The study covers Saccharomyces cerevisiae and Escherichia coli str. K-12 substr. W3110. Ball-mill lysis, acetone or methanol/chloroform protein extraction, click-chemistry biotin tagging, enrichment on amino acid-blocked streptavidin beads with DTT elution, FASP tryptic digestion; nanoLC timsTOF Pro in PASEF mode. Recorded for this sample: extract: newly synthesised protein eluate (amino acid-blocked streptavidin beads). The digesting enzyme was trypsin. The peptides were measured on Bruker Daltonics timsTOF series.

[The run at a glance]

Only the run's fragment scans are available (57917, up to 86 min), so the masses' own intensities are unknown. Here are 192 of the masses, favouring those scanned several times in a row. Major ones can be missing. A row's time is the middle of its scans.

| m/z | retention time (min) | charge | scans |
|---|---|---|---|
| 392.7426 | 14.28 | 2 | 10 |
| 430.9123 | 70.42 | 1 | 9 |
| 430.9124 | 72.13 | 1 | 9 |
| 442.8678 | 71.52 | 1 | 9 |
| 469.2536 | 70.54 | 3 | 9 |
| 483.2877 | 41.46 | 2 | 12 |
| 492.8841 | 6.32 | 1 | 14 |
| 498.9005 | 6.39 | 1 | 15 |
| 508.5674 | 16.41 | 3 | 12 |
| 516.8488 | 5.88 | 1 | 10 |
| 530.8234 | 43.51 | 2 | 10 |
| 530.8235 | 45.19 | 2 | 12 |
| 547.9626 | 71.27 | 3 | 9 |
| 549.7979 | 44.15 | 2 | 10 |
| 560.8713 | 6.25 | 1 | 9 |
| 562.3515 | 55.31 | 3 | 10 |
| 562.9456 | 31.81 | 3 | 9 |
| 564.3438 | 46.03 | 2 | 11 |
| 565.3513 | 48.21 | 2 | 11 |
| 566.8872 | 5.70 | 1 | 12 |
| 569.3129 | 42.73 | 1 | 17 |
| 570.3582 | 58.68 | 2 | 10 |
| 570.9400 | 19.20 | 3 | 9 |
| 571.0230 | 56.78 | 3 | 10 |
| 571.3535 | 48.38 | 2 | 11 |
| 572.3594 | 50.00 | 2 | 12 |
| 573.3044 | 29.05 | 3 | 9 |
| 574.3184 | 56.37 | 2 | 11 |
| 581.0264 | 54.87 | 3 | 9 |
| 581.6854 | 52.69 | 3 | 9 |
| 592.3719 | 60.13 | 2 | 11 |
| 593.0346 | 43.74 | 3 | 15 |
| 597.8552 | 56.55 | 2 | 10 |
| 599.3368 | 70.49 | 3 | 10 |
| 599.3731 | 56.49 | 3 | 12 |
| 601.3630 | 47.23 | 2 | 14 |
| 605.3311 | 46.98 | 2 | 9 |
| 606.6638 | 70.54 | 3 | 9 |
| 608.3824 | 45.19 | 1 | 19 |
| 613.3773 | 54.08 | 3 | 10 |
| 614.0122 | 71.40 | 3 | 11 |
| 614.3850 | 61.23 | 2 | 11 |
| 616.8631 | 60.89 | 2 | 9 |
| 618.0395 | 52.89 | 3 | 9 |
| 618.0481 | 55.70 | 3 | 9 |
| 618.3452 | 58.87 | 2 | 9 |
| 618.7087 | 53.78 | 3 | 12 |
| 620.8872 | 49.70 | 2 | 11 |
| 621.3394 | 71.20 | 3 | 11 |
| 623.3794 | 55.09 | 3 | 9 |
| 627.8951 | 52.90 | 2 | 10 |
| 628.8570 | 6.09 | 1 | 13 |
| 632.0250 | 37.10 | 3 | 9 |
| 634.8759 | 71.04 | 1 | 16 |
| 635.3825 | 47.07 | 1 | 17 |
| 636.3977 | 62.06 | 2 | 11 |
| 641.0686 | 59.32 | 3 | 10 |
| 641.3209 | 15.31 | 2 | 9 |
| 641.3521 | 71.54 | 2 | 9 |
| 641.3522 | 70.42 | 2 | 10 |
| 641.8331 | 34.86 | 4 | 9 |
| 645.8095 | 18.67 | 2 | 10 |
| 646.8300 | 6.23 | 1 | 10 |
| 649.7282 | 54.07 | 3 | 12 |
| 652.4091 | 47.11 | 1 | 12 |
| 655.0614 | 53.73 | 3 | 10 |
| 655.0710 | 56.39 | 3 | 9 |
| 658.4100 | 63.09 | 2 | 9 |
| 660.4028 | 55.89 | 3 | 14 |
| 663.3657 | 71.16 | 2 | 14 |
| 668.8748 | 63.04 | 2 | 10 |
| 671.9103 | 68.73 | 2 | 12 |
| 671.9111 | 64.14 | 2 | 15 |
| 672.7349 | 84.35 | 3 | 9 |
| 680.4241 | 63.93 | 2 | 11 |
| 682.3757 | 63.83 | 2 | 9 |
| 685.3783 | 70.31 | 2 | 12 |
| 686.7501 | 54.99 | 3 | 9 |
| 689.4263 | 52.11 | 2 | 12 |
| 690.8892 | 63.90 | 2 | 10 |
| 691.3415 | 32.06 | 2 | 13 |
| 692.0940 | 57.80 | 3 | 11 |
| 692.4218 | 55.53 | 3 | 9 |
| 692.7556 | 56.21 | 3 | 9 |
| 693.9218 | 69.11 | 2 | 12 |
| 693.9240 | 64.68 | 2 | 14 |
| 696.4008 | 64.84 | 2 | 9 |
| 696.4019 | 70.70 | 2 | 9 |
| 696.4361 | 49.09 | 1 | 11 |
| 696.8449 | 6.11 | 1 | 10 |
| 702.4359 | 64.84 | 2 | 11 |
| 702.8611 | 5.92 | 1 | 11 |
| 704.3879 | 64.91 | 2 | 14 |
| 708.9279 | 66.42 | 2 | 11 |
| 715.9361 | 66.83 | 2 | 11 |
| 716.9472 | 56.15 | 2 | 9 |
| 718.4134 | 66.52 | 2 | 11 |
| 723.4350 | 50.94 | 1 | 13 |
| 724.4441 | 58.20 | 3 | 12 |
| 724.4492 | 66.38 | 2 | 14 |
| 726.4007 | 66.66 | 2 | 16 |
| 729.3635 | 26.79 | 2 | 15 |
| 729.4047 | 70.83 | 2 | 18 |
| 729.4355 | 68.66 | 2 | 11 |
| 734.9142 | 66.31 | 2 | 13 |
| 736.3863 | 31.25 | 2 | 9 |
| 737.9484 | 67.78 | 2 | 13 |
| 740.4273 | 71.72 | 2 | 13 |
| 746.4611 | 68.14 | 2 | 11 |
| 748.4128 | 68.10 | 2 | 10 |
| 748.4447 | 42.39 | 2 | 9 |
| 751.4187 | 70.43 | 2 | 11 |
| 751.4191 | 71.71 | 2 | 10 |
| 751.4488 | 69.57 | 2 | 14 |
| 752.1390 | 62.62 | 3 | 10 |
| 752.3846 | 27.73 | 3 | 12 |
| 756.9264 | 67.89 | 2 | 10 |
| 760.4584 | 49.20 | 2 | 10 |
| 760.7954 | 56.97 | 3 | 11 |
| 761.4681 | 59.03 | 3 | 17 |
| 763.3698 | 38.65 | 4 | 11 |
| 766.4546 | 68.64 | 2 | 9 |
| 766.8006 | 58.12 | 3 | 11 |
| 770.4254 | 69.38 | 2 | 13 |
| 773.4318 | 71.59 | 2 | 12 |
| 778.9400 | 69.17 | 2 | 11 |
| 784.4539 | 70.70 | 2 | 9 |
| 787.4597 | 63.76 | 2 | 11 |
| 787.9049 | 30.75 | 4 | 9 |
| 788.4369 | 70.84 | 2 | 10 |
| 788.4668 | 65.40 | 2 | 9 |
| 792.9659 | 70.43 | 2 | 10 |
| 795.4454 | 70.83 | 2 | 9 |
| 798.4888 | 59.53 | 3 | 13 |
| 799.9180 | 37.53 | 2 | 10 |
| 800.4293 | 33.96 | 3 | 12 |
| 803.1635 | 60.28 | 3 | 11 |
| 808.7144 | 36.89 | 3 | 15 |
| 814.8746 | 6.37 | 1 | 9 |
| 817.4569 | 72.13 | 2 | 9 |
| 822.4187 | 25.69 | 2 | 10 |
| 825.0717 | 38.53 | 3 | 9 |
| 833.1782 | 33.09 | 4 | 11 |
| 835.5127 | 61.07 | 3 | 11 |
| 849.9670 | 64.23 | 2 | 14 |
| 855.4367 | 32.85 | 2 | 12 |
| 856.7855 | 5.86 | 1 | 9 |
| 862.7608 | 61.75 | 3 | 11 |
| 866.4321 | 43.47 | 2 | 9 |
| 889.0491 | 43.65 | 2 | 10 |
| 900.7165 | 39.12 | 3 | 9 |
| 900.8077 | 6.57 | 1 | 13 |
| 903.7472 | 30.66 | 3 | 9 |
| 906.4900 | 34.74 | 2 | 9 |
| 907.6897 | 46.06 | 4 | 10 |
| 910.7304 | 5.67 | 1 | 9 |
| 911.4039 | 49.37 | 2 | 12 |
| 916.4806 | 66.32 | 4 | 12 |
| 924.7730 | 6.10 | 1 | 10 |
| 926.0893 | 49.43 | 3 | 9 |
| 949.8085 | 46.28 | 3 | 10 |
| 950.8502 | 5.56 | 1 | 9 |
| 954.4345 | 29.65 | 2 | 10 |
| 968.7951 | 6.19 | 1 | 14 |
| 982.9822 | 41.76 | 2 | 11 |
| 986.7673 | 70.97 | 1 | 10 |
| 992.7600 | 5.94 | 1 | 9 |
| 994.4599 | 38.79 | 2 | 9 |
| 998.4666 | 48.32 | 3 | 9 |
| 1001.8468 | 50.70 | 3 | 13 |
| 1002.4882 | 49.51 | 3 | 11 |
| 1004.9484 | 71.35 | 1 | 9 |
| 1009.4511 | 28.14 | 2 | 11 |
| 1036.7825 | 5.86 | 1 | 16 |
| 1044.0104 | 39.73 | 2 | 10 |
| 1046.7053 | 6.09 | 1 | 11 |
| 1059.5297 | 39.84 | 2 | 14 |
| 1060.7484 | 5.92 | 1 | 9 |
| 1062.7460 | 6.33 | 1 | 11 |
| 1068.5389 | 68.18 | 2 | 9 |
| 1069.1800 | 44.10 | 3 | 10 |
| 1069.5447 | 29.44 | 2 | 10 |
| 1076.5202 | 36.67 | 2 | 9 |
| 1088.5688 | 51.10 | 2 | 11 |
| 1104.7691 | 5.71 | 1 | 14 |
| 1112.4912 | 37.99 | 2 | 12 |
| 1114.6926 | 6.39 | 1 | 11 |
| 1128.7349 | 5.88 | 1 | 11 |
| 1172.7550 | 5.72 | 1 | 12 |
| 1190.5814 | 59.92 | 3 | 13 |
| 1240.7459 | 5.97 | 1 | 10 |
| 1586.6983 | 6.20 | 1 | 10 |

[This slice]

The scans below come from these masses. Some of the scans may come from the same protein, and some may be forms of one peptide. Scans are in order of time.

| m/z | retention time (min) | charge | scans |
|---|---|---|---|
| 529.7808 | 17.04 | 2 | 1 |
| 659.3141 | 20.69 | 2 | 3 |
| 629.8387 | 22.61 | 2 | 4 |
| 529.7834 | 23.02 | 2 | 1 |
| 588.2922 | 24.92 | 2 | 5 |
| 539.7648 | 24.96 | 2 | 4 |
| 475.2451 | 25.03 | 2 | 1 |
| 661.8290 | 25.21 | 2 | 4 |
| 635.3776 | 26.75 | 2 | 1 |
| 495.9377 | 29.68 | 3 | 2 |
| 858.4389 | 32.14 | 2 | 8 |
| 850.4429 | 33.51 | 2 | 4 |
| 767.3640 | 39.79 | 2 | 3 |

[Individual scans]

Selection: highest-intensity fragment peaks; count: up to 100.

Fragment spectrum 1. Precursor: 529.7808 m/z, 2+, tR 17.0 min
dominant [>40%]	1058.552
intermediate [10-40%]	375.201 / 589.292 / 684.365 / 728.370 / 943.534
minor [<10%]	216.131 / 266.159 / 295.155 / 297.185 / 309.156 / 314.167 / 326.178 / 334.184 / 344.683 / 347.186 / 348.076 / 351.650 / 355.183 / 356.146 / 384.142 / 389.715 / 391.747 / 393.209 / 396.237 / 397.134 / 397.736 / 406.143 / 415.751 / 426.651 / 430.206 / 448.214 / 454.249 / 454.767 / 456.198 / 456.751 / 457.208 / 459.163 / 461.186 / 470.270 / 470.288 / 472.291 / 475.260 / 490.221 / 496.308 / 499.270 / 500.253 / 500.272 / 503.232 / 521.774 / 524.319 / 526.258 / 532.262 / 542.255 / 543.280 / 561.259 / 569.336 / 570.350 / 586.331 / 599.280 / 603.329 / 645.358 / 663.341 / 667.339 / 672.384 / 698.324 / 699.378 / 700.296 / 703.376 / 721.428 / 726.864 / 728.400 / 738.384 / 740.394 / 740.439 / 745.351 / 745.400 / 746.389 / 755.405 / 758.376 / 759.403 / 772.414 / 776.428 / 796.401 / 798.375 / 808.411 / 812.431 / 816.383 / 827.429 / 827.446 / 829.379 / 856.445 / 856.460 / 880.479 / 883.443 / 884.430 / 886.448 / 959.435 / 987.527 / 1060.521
Ranked matches:
  DVVRVDAER: 99%
Fragment matches: 1058.552 -> prec | 943.534 -> y8 | 684.365 -> b6 | 589.292 -> y5 | 375.201 -> y3 | 728.370 -> y6-NH3 | 827.429 -> y7-NH3 | 755.405 -> b7 | 470.270 -> b4 | 490.221 -> y4 | 738.384 -> b7-NH3 | 569.336 -> b5 | 745.400 -> y6 | 667.339 -> b6-NH3 | 295.155 -> y5^2 | 314.167 -> b3

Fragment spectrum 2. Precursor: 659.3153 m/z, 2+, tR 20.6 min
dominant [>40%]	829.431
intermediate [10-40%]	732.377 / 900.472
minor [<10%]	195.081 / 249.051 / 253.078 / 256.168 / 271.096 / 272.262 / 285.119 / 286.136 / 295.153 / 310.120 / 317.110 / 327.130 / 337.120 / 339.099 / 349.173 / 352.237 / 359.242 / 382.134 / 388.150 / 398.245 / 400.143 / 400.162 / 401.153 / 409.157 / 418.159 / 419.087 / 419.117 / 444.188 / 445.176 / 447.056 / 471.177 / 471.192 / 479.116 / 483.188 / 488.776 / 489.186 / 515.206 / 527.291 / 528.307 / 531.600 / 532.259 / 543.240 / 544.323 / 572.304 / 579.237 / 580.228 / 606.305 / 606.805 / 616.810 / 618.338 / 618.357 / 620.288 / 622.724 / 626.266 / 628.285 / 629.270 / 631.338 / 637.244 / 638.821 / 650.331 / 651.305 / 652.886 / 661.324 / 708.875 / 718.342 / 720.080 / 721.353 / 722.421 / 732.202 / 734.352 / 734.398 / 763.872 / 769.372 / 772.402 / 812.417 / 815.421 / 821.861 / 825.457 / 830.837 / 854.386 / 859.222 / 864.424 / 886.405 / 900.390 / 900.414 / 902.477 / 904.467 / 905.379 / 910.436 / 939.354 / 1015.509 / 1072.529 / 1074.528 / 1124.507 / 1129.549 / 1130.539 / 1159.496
Ranked matches:
  TSGGDAPGMNAAIR: 99%
Fragment matches: 829.431 -> y8 | 732.377 -> y7 | 900.472 -> y9 | 1129.549 -> y12 | 544.323 -> y5 | 1015.509 -> y10 | 359.242 -> y3 | 1072.529 -> y11 | 400.143 -> b5-H2O | 812.417 -> y8-NH3 | 418.159 -> b5 | 317.110 -> internal SGGD | 489.186 -> b6 | 471.177 -> b6-H2O | 527.291 -> y5-NH3 | 285.119 -> b4-H2O | 256.168 -> internal AAI

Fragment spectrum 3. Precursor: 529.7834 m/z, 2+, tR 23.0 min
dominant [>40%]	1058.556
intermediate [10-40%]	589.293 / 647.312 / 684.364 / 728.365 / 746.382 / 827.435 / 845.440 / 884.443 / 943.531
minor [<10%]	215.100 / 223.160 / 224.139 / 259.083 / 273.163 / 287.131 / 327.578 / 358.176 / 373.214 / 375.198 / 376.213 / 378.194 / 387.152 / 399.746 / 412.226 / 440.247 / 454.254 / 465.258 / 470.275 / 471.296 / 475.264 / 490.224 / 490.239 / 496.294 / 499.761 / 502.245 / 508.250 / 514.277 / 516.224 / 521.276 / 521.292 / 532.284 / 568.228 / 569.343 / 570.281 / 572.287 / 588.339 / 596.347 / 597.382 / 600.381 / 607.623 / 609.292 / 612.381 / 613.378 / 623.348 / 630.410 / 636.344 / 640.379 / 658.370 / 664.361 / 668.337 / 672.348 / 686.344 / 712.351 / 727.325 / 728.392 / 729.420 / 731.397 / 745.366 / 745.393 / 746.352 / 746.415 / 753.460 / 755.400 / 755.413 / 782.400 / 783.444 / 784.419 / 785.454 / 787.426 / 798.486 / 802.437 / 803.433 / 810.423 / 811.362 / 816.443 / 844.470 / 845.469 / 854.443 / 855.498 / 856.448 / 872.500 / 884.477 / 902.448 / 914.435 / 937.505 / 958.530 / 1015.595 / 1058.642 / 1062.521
Same precursor as scan 1, but 6 min later. The peaks in common include that scan's b5, b6, b7, y3, y4, y5, y6 and y8.
Ranked matches:
  DVVRVDAER: 99%
Fragment matches: 1058.556 -> prec | 684.364 -> b6 | 827.435 -> y7-NH3 | 943.531 -> y8 | 728.365 -> y6-NH3 | 589.293 -> y5 | 884.443 -> b8 | 856.448 -> a8 | 375.198 -> y3 | 755.400 -> b7 | 844.470 -> y7 | 358.176 -> y3-NH3 | 521.276 -> prec-NH3^2 | 470.275 -> b4 | 745.393 -> y6 | 287.131 -> y2-NH3 | 490.224 -> y4 | 569.343 -> b5 | 215.100 -> b2

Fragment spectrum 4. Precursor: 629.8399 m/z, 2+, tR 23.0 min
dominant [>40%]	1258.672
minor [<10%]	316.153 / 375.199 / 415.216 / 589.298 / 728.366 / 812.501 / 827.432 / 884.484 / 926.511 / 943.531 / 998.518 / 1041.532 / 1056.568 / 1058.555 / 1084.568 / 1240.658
Compared with scan 3, this peptide measures about 200.11 Da heavier. Shared peaks include that scan's y3, y5 and y8. Moved by the same mass: that scan's b2 to 415.216 (b4 here), b6 to 884.484 (b8 here), b8 to 1084.568 (b10 here).
Ranked matches:
  SLDVVRVDAER: 99%
Fragment matches: 1258.672 -> prec | 943.531 -> y8 | 884.484 -> b8 | 1041.532 -> y9-NH3 | 827.432 -> y7-NH3 | 375.199 -> y3 | 728.366 -> y6-NH3 | 1056.568 -> a10 | 589.298 -> y5 | 926.511 -> y8-NH3 | 316.153 -> b3 | 1058.555 -> y9 | 415.216 -> b4 | 1084.568 -> b10

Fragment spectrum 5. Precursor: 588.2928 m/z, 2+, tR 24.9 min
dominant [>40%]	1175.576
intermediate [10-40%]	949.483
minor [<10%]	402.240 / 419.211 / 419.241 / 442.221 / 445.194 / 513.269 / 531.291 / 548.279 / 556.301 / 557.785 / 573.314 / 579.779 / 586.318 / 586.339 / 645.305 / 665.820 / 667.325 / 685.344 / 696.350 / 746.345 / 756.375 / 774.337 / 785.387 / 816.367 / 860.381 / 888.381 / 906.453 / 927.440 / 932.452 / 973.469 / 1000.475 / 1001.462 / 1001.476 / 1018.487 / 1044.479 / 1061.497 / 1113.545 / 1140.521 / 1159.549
Ranked matches:
  PEFRDENIR: 99%
Fragment matches: 1175.576 -> prec | 949.483 -> y7 | 888.381 -> b7 | 531.291 -> y4 | 645.305 -> b5 | 1061.497 -> y8-NH3 | 932.452 -> y7-NH3 | 579.779 -> prec-NH3^2 | 774.337 -> b6 | 973.469 -> a8 | 785.387 -> y6-NH3 | 402.240 -> y3 | 746.345 -> a6 | 513.269 -> y4-H2O | 1001.462 -> b8 | 860.381 -> a7

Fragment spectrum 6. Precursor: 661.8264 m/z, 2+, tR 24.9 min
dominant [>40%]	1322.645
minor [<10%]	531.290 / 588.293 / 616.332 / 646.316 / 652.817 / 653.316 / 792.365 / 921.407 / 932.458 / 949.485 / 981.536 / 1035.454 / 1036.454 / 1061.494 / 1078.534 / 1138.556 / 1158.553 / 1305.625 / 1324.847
Relative to scan 5, the neutral mass is about 147.07 Da heavier. The peaks in common include that scan's y4 and y7. Shifted by that mass: scan 5's b5 to 792.365 (b6 here), b6 to 921.407 (b7 here), b7 to 1035.454 (b8 here).
Ranked matches:
  FPEFRDENIR: 99%
Fragment matches: 1322.645 -> prec | 949.485 -> y7 | 1158.553 -> y9-NH3 | 653.316 -> prec-NH3^2 | 932.458 -> y7-NH3 | 531.290 -> y4 | 588.293 -> y9^2 | 1078.534 -> y8 | 1061.494 -> y8-NH3 | 792.365 -> b6 | 646.316 -> y5 | 1035.454 -> b8 | 921.407 -> b7 | 652.817 -> prec-H2O^2

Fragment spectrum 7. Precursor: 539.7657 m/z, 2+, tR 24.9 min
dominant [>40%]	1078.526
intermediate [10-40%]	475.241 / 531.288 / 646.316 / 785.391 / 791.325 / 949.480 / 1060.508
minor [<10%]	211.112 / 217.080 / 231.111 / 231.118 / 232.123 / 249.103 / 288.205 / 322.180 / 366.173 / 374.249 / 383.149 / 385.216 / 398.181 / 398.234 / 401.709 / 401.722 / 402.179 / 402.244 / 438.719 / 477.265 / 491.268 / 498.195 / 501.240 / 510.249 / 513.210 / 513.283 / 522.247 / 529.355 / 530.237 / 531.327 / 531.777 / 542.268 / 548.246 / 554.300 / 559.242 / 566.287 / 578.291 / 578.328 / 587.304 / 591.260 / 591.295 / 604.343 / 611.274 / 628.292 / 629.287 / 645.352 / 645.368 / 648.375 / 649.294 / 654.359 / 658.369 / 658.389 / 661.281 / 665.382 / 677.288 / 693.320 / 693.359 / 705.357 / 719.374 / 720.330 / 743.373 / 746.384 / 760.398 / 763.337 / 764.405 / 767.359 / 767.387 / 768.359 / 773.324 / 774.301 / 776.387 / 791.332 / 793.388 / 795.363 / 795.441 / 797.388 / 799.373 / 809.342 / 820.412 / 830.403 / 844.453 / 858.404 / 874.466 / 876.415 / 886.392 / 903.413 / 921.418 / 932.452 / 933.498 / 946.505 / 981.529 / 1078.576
Compared with scan 5, the neutral mass is about 97.05 Da lighter. Recurring here: scan 5's y3, y4 and y7. Moved by the same mass: scan 5's b5 to 548.246 (b4 here), b6 to 677.288 (b5 here), b7 to 791.332 (b6 here).
Ranked matches:
  EFRDENIR: 99%
Fragment matches: 1078.526 -> prec | 949.480 -> y7 | 785.391 -> y6-NH3 | 646.316 -> y5 | 531.288 -> y4 | 475.241 -> y7^2 | 932.452 -> y7-NH3 | 677.288 -> b5 | 548.246 -> b4 | 402.244 -> y3 | 763.337 -> a6 | 773.324 -> b6-H2O | 288.205 -> y2 | 649.294 -> a5 | 774.301 -> b6-NH3 | 530.237 -> b4-H2O | 513.283 -> y4-H2O | 401.709 -> y6^2 | 629.287 -> y5-NH3 | 385.216 -> y3-NH3 | 791.332 -> b6 | 886.392 -> b7-H2O

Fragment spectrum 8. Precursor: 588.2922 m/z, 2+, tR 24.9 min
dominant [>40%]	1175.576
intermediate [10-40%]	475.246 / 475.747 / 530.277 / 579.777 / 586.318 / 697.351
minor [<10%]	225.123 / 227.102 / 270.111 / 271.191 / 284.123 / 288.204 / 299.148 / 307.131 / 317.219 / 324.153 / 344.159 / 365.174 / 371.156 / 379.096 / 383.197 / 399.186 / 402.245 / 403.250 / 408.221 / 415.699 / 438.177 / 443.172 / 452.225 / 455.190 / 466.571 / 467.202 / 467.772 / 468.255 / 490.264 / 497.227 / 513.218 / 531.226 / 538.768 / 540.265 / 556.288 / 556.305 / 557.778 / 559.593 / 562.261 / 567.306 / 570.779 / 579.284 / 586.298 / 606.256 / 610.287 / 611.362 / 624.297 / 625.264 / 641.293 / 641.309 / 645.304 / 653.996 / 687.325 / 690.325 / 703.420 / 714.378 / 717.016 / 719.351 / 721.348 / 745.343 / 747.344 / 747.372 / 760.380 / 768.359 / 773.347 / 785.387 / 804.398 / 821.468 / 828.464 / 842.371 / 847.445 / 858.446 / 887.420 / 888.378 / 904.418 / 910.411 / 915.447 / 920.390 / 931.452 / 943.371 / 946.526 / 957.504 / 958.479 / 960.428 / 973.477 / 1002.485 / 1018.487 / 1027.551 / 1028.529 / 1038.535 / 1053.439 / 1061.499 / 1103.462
Same precursor as scan 5 and at about the same time. The peaks in common include scan 5's b5, b7 and y3.
Ranked matches:
  PEFRDENIR: 95%
Fragment matches: 1175.576 -> prec | 579.777 -> prec-NH3^2 | 475.246 -> y7^2 | 530.277 -> b4 | 888.378 -> b7 | 1061.499 -> y8-NH3 | 645.304 -> b5 | 785.387 -> y6-NH3 | 288.204 -> y2 | 227.102 -> b2 | 579.284 -> prec-H2O^2 | 402.245 -> y3

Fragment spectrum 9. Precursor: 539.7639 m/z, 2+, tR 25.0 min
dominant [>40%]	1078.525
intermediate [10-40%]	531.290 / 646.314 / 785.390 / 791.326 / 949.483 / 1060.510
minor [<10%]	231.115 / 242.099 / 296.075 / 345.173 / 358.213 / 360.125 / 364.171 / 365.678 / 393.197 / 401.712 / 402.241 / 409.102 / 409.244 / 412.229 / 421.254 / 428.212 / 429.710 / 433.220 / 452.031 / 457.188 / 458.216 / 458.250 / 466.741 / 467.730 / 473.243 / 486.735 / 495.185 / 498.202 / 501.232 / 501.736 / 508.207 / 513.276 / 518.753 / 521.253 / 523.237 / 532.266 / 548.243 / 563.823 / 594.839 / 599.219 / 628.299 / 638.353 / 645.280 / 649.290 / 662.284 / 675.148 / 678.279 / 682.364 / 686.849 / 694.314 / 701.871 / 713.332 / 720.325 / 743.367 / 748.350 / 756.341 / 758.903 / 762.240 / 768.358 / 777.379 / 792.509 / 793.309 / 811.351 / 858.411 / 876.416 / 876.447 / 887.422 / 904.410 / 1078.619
The same precursor as scan 7 and at about the same time. Recurring here: scan 7's b4, b6, y3, y4, y5, y6^2 and y7.
Ranked matches:
  EFRDENIR: 99%
Fragment matches: 1078.525 -> prec | 791.326 -> b6 | 785.390 -> y6-NH3 | 646.314 -> y5 | 531.290 -> y4 | 949.483 -> y7 | 548.243 -> b4 | 876.416 -> a7 | 513.276 -> y4-H2O | 904.410 -> b7 | 466.741 -> y7-NH3^2 | 402.241 -> y3 | 433.220 -> b3 | 393.197 -> y6-NH3^2 | 401.712 -> y6^2 | 628.299 -> y5-H2O

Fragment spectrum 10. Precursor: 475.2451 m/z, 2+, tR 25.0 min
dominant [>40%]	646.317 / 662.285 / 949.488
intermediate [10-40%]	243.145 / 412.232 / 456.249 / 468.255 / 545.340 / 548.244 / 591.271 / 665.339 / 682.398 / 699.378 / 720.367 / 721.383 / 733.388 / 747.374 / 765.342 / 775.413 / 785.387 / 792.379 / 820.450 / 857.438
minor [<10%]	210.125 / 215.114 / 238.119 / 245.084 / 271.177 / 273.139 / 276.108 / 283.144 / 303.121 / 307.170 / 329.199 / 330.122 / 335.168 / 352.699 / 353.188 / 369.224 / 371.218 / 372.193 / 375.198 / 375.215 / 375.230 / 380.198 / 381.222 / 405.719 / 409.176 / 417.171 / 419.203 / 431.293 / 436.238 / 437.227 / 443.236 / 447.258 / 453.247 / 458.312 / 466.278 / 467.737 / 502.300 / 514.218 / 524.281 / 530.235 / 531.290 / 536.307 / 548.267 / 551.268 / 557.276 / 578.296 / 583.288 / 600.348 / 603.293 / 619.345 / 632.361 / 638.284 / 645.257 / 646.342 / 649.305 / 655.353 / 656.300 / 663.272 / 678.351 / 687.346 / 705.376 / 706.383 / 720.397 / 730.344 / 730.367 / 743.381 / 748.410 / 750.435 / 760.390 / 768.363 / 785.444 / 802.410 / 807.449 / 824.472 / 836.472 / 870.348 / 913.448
Relative to scan 9, this peptide measures about 129.04 Da lighter. Shared peaks include scan 9's y4 and y5. Shifted by that mass: that scan's b4 to 419.203 (b3 here), b6 to 662.285 (b5 here).
Ranked matches:
  FRDENIR: 95%
Fragment matches: 949.488 -> prec | 662.285 -> b5 | 646.317 -> y5 | 785.387 -> y6-NH3 | 548.244 -> b4 | 531.290 -> y4 | 802.410 -> y6 | 419.203 -> b3 | 271.177 -> y2-NH3 | 530.235 -> b4-H2O | 645.257 -> b5-NH3

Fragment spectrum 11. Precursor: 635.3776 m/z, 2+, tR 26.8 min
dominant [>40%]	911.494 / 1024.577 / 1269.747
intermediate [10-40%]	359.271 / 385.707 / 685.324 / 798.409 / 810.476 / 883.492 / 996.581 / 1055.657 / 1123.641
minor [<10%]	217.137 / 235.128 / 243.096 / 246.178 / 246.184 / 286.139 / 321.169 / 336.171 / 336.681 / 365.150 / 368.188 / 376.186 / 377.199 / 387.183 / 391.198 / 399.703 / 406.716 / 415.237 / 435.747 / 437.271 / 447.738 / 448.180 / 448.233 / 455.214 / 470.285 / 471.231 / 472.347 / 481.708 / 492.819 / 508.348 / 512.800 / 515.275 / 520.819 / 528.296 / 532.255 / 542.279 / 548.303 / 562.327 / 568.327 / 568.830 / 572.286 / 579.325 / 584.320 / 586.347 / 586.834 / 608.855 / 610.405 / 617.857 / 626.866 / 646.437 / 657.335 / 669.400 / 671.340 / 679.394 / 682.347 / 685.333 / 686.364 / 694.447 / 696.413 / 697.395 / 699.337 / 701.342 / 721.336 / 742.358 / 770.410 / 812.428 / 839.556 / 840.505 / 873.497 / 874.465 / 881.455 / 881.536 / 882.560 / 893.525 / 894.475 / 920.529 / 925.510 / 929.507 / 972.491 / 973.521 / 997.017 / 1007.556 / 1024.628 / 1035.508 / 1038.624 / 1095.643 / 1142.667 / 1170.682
Ranked matches:
  VDAERNLLLVK: 99%
Fragment matches: 1269.747 -> prec | 1024.577 -> b9 | 911.494 -> b8 | 798.409 -> b7 | 883.492 -> a8 | 996.581 -> a9 | 1055.657 -> y9 | 1123.641 -> b10 | 685.324 -> b6 | 770.410 -> a7 | 246.184 -> y2 | 399.703 -> b7^2 | 657.335 -> a6 | 472.347 -> y4 | 894.475 -> b8-NH3 | 626.866 -> prec-NH3^2 | 1170.682 -> y10 | 492.819 -> y8^2 | 1038.624 -> y9-NH3 | 471.231 -> internal AERN | 447.738 -> b8-NH3^2 | 562.327 -> b10^2 | 1007.556 -> b9-NH3 | 286.139 -> b3 | 391.198 -> b7-NH3^2

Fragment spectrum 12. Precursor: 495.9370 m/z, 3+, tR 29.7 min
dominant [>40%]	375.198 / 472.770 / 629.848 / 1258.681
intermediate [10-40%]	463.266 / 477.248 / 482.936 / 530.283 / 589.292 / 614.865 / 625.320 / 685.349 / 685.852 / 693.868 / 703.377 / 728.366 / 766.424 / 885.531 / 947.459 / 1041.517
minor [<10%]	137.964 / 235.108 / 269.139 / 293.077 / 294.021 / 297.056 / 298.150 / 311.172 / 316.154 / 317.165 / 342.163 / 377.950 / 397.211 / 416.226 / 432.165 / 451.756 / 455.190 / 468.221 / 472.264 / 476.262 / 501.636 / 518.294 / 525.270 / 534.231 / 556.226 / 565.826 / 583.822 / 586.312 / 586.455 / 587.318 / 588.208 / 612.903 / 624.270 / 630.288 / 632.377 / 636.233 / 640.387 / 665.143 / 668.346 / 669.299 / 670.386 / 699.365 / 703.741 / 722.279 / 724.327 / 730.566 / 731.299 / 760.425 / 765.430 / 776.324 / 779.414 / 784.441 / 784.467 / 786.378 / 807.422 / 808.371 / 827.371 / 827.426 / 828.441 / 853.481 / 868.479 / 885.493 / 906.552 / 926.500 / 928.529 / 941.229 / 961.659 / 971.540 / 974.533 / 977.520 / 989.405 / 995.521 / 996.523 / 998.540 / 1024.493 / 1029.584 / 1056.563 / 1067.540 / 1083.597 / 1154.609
Ranked matches:
  VQSLDVVRVDAER: 80%
  other: 20%
Fragment matches: 1258.681 -> y11 | 629.848 -> y11^2 | 375.198 -> y3 | 589.292 -> y5 | 728.366 -> y6-NH3 | 693.868 -> y12^2 | 685.852 -> y12-NH3^2 M+1 | 685.349 -> y12-NH3^2 | 1041.517 -> y9-NH3 | 625.320 -> b6-NH3 | 463.266 -> y8-H2O^2 | 926.500 -> y8-NH3 | 525.270 -> b5-H2O | 827.426 -> y7-NH3 | 1154.609 -> y10-NH3 | 472.264 -> y8^2

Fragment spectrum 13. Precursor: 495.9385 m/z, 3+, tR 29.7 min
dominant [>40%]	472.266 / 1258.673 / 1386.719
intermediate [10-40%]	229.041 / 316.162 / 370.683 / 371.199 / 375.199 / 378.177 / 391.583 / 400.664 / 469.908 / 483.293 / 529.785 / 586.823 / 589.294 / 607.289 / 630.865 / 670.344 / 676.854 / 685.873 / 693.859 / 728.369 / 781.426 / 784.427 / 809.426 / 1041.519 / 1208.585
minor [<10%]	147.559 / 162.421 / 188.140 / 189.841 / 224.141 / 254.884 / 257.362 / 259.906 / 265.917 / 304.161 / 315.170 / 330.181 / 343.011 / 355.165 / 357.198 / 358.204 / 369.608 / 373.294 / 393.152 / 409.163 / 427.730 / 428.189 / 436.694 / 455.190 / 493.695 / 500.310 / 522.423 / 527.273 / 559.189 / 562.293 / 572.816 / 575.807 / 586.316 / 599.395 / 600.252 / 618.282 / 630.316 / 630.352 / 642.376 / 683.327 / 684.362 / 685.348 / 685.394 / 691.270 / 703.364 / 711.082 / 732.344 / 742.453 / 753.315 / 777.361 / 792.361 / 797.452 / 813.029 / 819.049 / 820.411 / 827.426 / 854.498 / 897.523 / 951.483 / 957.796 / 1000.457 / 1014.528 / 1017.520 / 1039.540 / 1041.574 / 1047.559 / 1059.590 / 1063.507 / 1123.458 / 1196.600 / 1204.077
Against scan 3, this peptide measures about 427.24 Da heavier. Shared peaks include scan 3's y3 and y5. Shifted by that mass: scan 3's b4 to 897.523 (b8 here).
Ranked matches:
  VQSLDVVRVDAER: 99%
Fragment matches: 1258.673 -> y11 | 472.266 -> y8^2 | 1386.719 -> y12 | 589.294 -> y5 | 693.859 -> y12^2 | 529.785 -> y9^2 | 375.199 -> y3 | 728.369 -> y6-NH3 | 1041.519 -> y9-NH3 | 304.161 -> y2 | 827.426 -> y7-NH3 | 315.170 -> b3 | 586.316 -> y10^2 | 685.348 -> y12-NH3^2 | 897.523 -> b8

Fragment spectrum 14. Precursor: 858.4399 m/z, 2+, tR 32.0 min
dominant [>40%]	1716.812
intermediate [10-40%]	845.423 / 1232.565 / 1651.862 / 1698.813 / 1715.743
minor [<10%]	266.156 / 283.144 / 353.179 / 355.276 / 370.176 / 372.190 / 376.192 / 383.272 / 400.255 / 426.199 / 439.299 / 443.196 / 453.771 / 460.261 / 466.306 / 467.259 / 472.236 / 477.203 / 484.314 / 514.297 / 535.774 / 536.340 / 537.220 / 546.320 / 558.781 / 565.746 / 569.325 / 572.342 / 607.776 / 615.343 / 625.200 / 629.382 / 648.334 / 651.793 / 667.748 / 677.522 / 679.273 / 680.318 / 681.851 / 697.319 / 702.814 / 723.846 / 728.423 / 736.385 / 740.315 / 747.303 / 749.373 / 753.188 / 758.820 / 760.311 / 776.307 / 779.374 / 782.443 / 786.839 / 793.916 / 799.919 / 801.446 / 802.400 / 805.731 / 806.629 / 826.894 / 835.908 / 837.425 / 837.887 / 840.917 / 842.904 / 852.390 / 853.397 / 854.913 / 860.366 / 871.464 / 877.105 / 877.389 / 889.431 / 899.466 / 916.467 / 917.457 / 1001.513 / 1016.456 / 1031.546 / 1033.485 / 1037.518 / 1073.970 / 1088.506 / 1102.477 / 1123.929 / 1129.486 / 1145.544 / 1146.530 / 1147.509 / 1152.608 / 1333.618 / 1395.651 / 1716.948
Ranked matches:
  IGVLTSGGDAPGM[Oxidation]NAAIR: 90%
Fragment matches: 845.423 -> y8 | 1232.565 -> y13 | 723.846 -> y15^2 | 1088.506 -> y11 | 1333.618 -> y14 | 916.467 -> y9 | 466.306 -> b5-H2O | 484.314 -> b5 | 1145.544 -> y12 | 383.272 -> b4 | 871.464 -> b10 | 607.776 -> y13-H2O^2

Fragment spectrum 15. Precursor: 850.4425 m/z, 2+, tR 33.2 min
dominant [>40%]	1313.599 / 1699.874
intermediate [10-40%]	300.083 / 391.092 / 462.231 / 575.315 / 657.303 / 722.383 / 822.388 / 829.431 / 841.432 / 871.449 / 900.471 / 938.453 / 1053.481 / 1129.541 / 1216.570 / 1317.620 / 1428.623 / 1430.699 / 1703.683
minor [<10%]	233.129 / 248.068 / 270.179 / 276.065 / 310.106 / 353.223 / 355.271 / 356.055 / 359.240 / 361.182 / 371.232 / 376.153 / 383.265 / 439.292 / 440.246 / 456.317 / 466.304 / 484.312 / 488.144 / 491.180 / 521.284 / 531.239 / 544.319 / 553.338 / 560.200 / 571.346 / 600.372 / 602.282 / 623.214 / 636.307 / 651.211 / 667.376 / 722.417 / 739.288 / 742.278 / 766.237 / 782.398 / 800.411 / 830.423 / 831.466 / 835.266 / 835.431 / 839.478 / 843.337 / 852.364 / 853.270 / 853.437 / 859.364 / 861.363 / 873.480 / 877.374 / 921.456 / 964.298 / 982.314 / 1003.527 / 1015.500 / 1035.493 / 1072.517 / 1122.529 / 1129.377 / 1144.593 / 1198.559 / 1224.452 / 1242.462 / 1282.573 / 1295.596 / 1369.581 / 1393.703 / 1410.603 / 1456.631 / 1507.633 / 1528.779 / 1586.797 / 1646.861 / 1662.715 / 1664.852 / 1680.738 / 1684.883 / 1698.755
Against scan 14, the neutral mass is about 15.99 Da lighter. Recurring here: that scan's b4, b5 and b10. Moved by the same mass: that scan's y8 to 829.431, y9 to 900.471, y11 to 1072.517, y12 to 1129.541, y13 to 1216.570.
Ranked matches:
  IGVLTSGGDAPGMNAAIR: 99%
Fragment matches: 1699.874 -> prec | 1216.570 -> y13 | 829.431 -> y8 | 1129.541 -> y12 | 1317.620 -> y14 | 871.449 -> b10 | 1430.699 -> y15 | 841.432 -> prec-H2O^2 | 900.471 -> y9 | 1072.517 -> y11 | 800.411 -> b9 | 270.179 -> b3 | 355.271 -> a4 | 484.312 -> b5 | 466.304 -> b5-H2O | 544.319 -> y5 | 1015.500 -> y10 | 553.338 -> b6-H2O | 853.437 -> b10-H2O | 571.346 -> b6 | 1586.797 -> y17 | 383.265 -> b4 | 1198.559 -> y13-H2O | 359.240 -> y3 | 667.376 -> b8-H2O | 782.398 -> b9-H2O | 456.317 -> a5
Further peaks fit a co-eluting peptide: EISSC[Carbamidomethyl]SNVWDFQAR (2+, m/z 849.88): 521.284 -> y4 | 636.307 -> y5 | 822.388 -> y6 | 877.374 -> b8 | 921.456 -> y7 | 1035.493 -> y8 | 1122.529 -> y9 | 1456.631 -> y12

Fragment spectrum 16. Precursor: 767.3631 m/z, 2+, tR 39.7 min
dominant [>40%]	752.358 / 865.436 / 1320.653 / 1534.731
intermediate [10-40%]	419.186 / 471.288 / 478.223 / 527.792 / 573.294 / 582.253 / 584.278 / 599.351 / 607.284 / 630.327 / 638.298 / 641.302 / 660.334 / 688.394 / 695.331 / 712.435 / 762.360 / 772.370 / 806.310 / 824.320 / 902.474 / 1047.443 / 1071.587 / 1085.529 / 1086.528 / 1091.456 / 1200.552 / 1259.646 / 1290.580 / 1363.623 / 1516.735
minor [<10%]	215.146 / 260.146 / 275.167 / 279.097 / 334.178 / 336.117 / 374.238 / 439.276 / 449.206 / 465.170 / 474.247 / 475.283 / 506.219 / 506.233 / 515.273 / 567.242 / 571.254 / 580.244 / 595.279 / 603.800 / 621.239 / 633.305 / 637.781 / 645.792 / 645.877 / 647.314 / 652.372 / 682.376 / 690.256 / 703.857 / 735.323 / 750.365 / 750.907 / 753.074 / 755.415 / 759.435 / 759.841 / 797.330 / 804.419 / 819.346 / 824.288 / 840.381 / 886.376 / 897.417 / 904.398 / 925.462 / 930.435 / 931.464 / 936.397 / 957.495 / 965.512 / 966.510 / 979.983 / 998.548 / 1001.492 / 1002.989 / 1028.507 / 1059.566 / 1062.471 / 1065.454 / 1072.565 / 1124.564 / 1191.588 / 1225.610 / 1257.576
Ranked matches:
  GIYDGYLGLYEDR: 99%
Fragment matches: 752.358 -> y6 | 865.436 -> y7 | 1200.552 -> y10 | 695.331 -> y5 | 582.253 -> y4 | 1363.623 -> y11 | 1086.528 -> y9 M+1 | 1085.529 -> y9 | 419.186 -> y3 | 1028.507 -> y8 | 735.323 -> y6-NH3 | 449.206 -> b4 | 334.178 -> b3 | 506.219 -> b5 | 336.117 -> internal YDG

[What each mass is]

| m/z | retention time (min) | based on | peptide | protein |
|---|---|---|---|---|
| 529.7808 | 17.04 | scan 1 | DVVRVDAER | rplC |
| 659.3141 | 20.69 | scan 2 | TSGGDAPGMNAAIR | pfkA |
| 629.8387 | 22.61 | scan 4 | SLDVVRVDAER | rplC |
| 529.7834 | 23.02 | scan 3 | DVVRVDAER | rplC |
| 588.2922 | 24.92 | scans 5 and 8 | PEFRDENIR | pfkA |
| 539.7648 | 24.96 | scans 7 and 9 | EFRDENIR | pfkA |
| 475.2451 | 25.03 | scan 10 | FRDENIR | pfkA |
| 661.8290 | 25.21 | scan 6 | FPEFRDENIR | pfkA |
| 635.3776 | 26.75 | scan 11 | VDAERNLLLVK | rplC |
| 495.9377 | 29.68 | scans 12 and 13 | VQSLDVVRVDAER | rplC |
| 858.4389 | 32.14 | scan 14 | IGVLTSGGDAPGM[Oxidation]NAAIR | pfkA |
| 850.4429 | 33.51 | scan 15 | IGVLTSGGDAPGMNAAIR | pfkA |
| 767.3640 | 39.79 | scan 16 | GIYDGYLGLYEDR | pfkA |

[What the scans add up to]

- Scans 1, 3, 4, 11 and 13: 4 peptides of Large ribosomal subunit protein uL3 (rplC, P60440). These scans cover residues 172-190 of its 209 residues. Scan 12 may belong here too.
- Scans 2, 5, 6, 7, 8, 9, 10, 14, 15 and 16: 7 peptides of ATP-dependent 6-phosphofructokinase isozyme 1 (pfkA, P0A797). These scans cover residues 5-22, 37-49 and 74-83 of its 320 residues.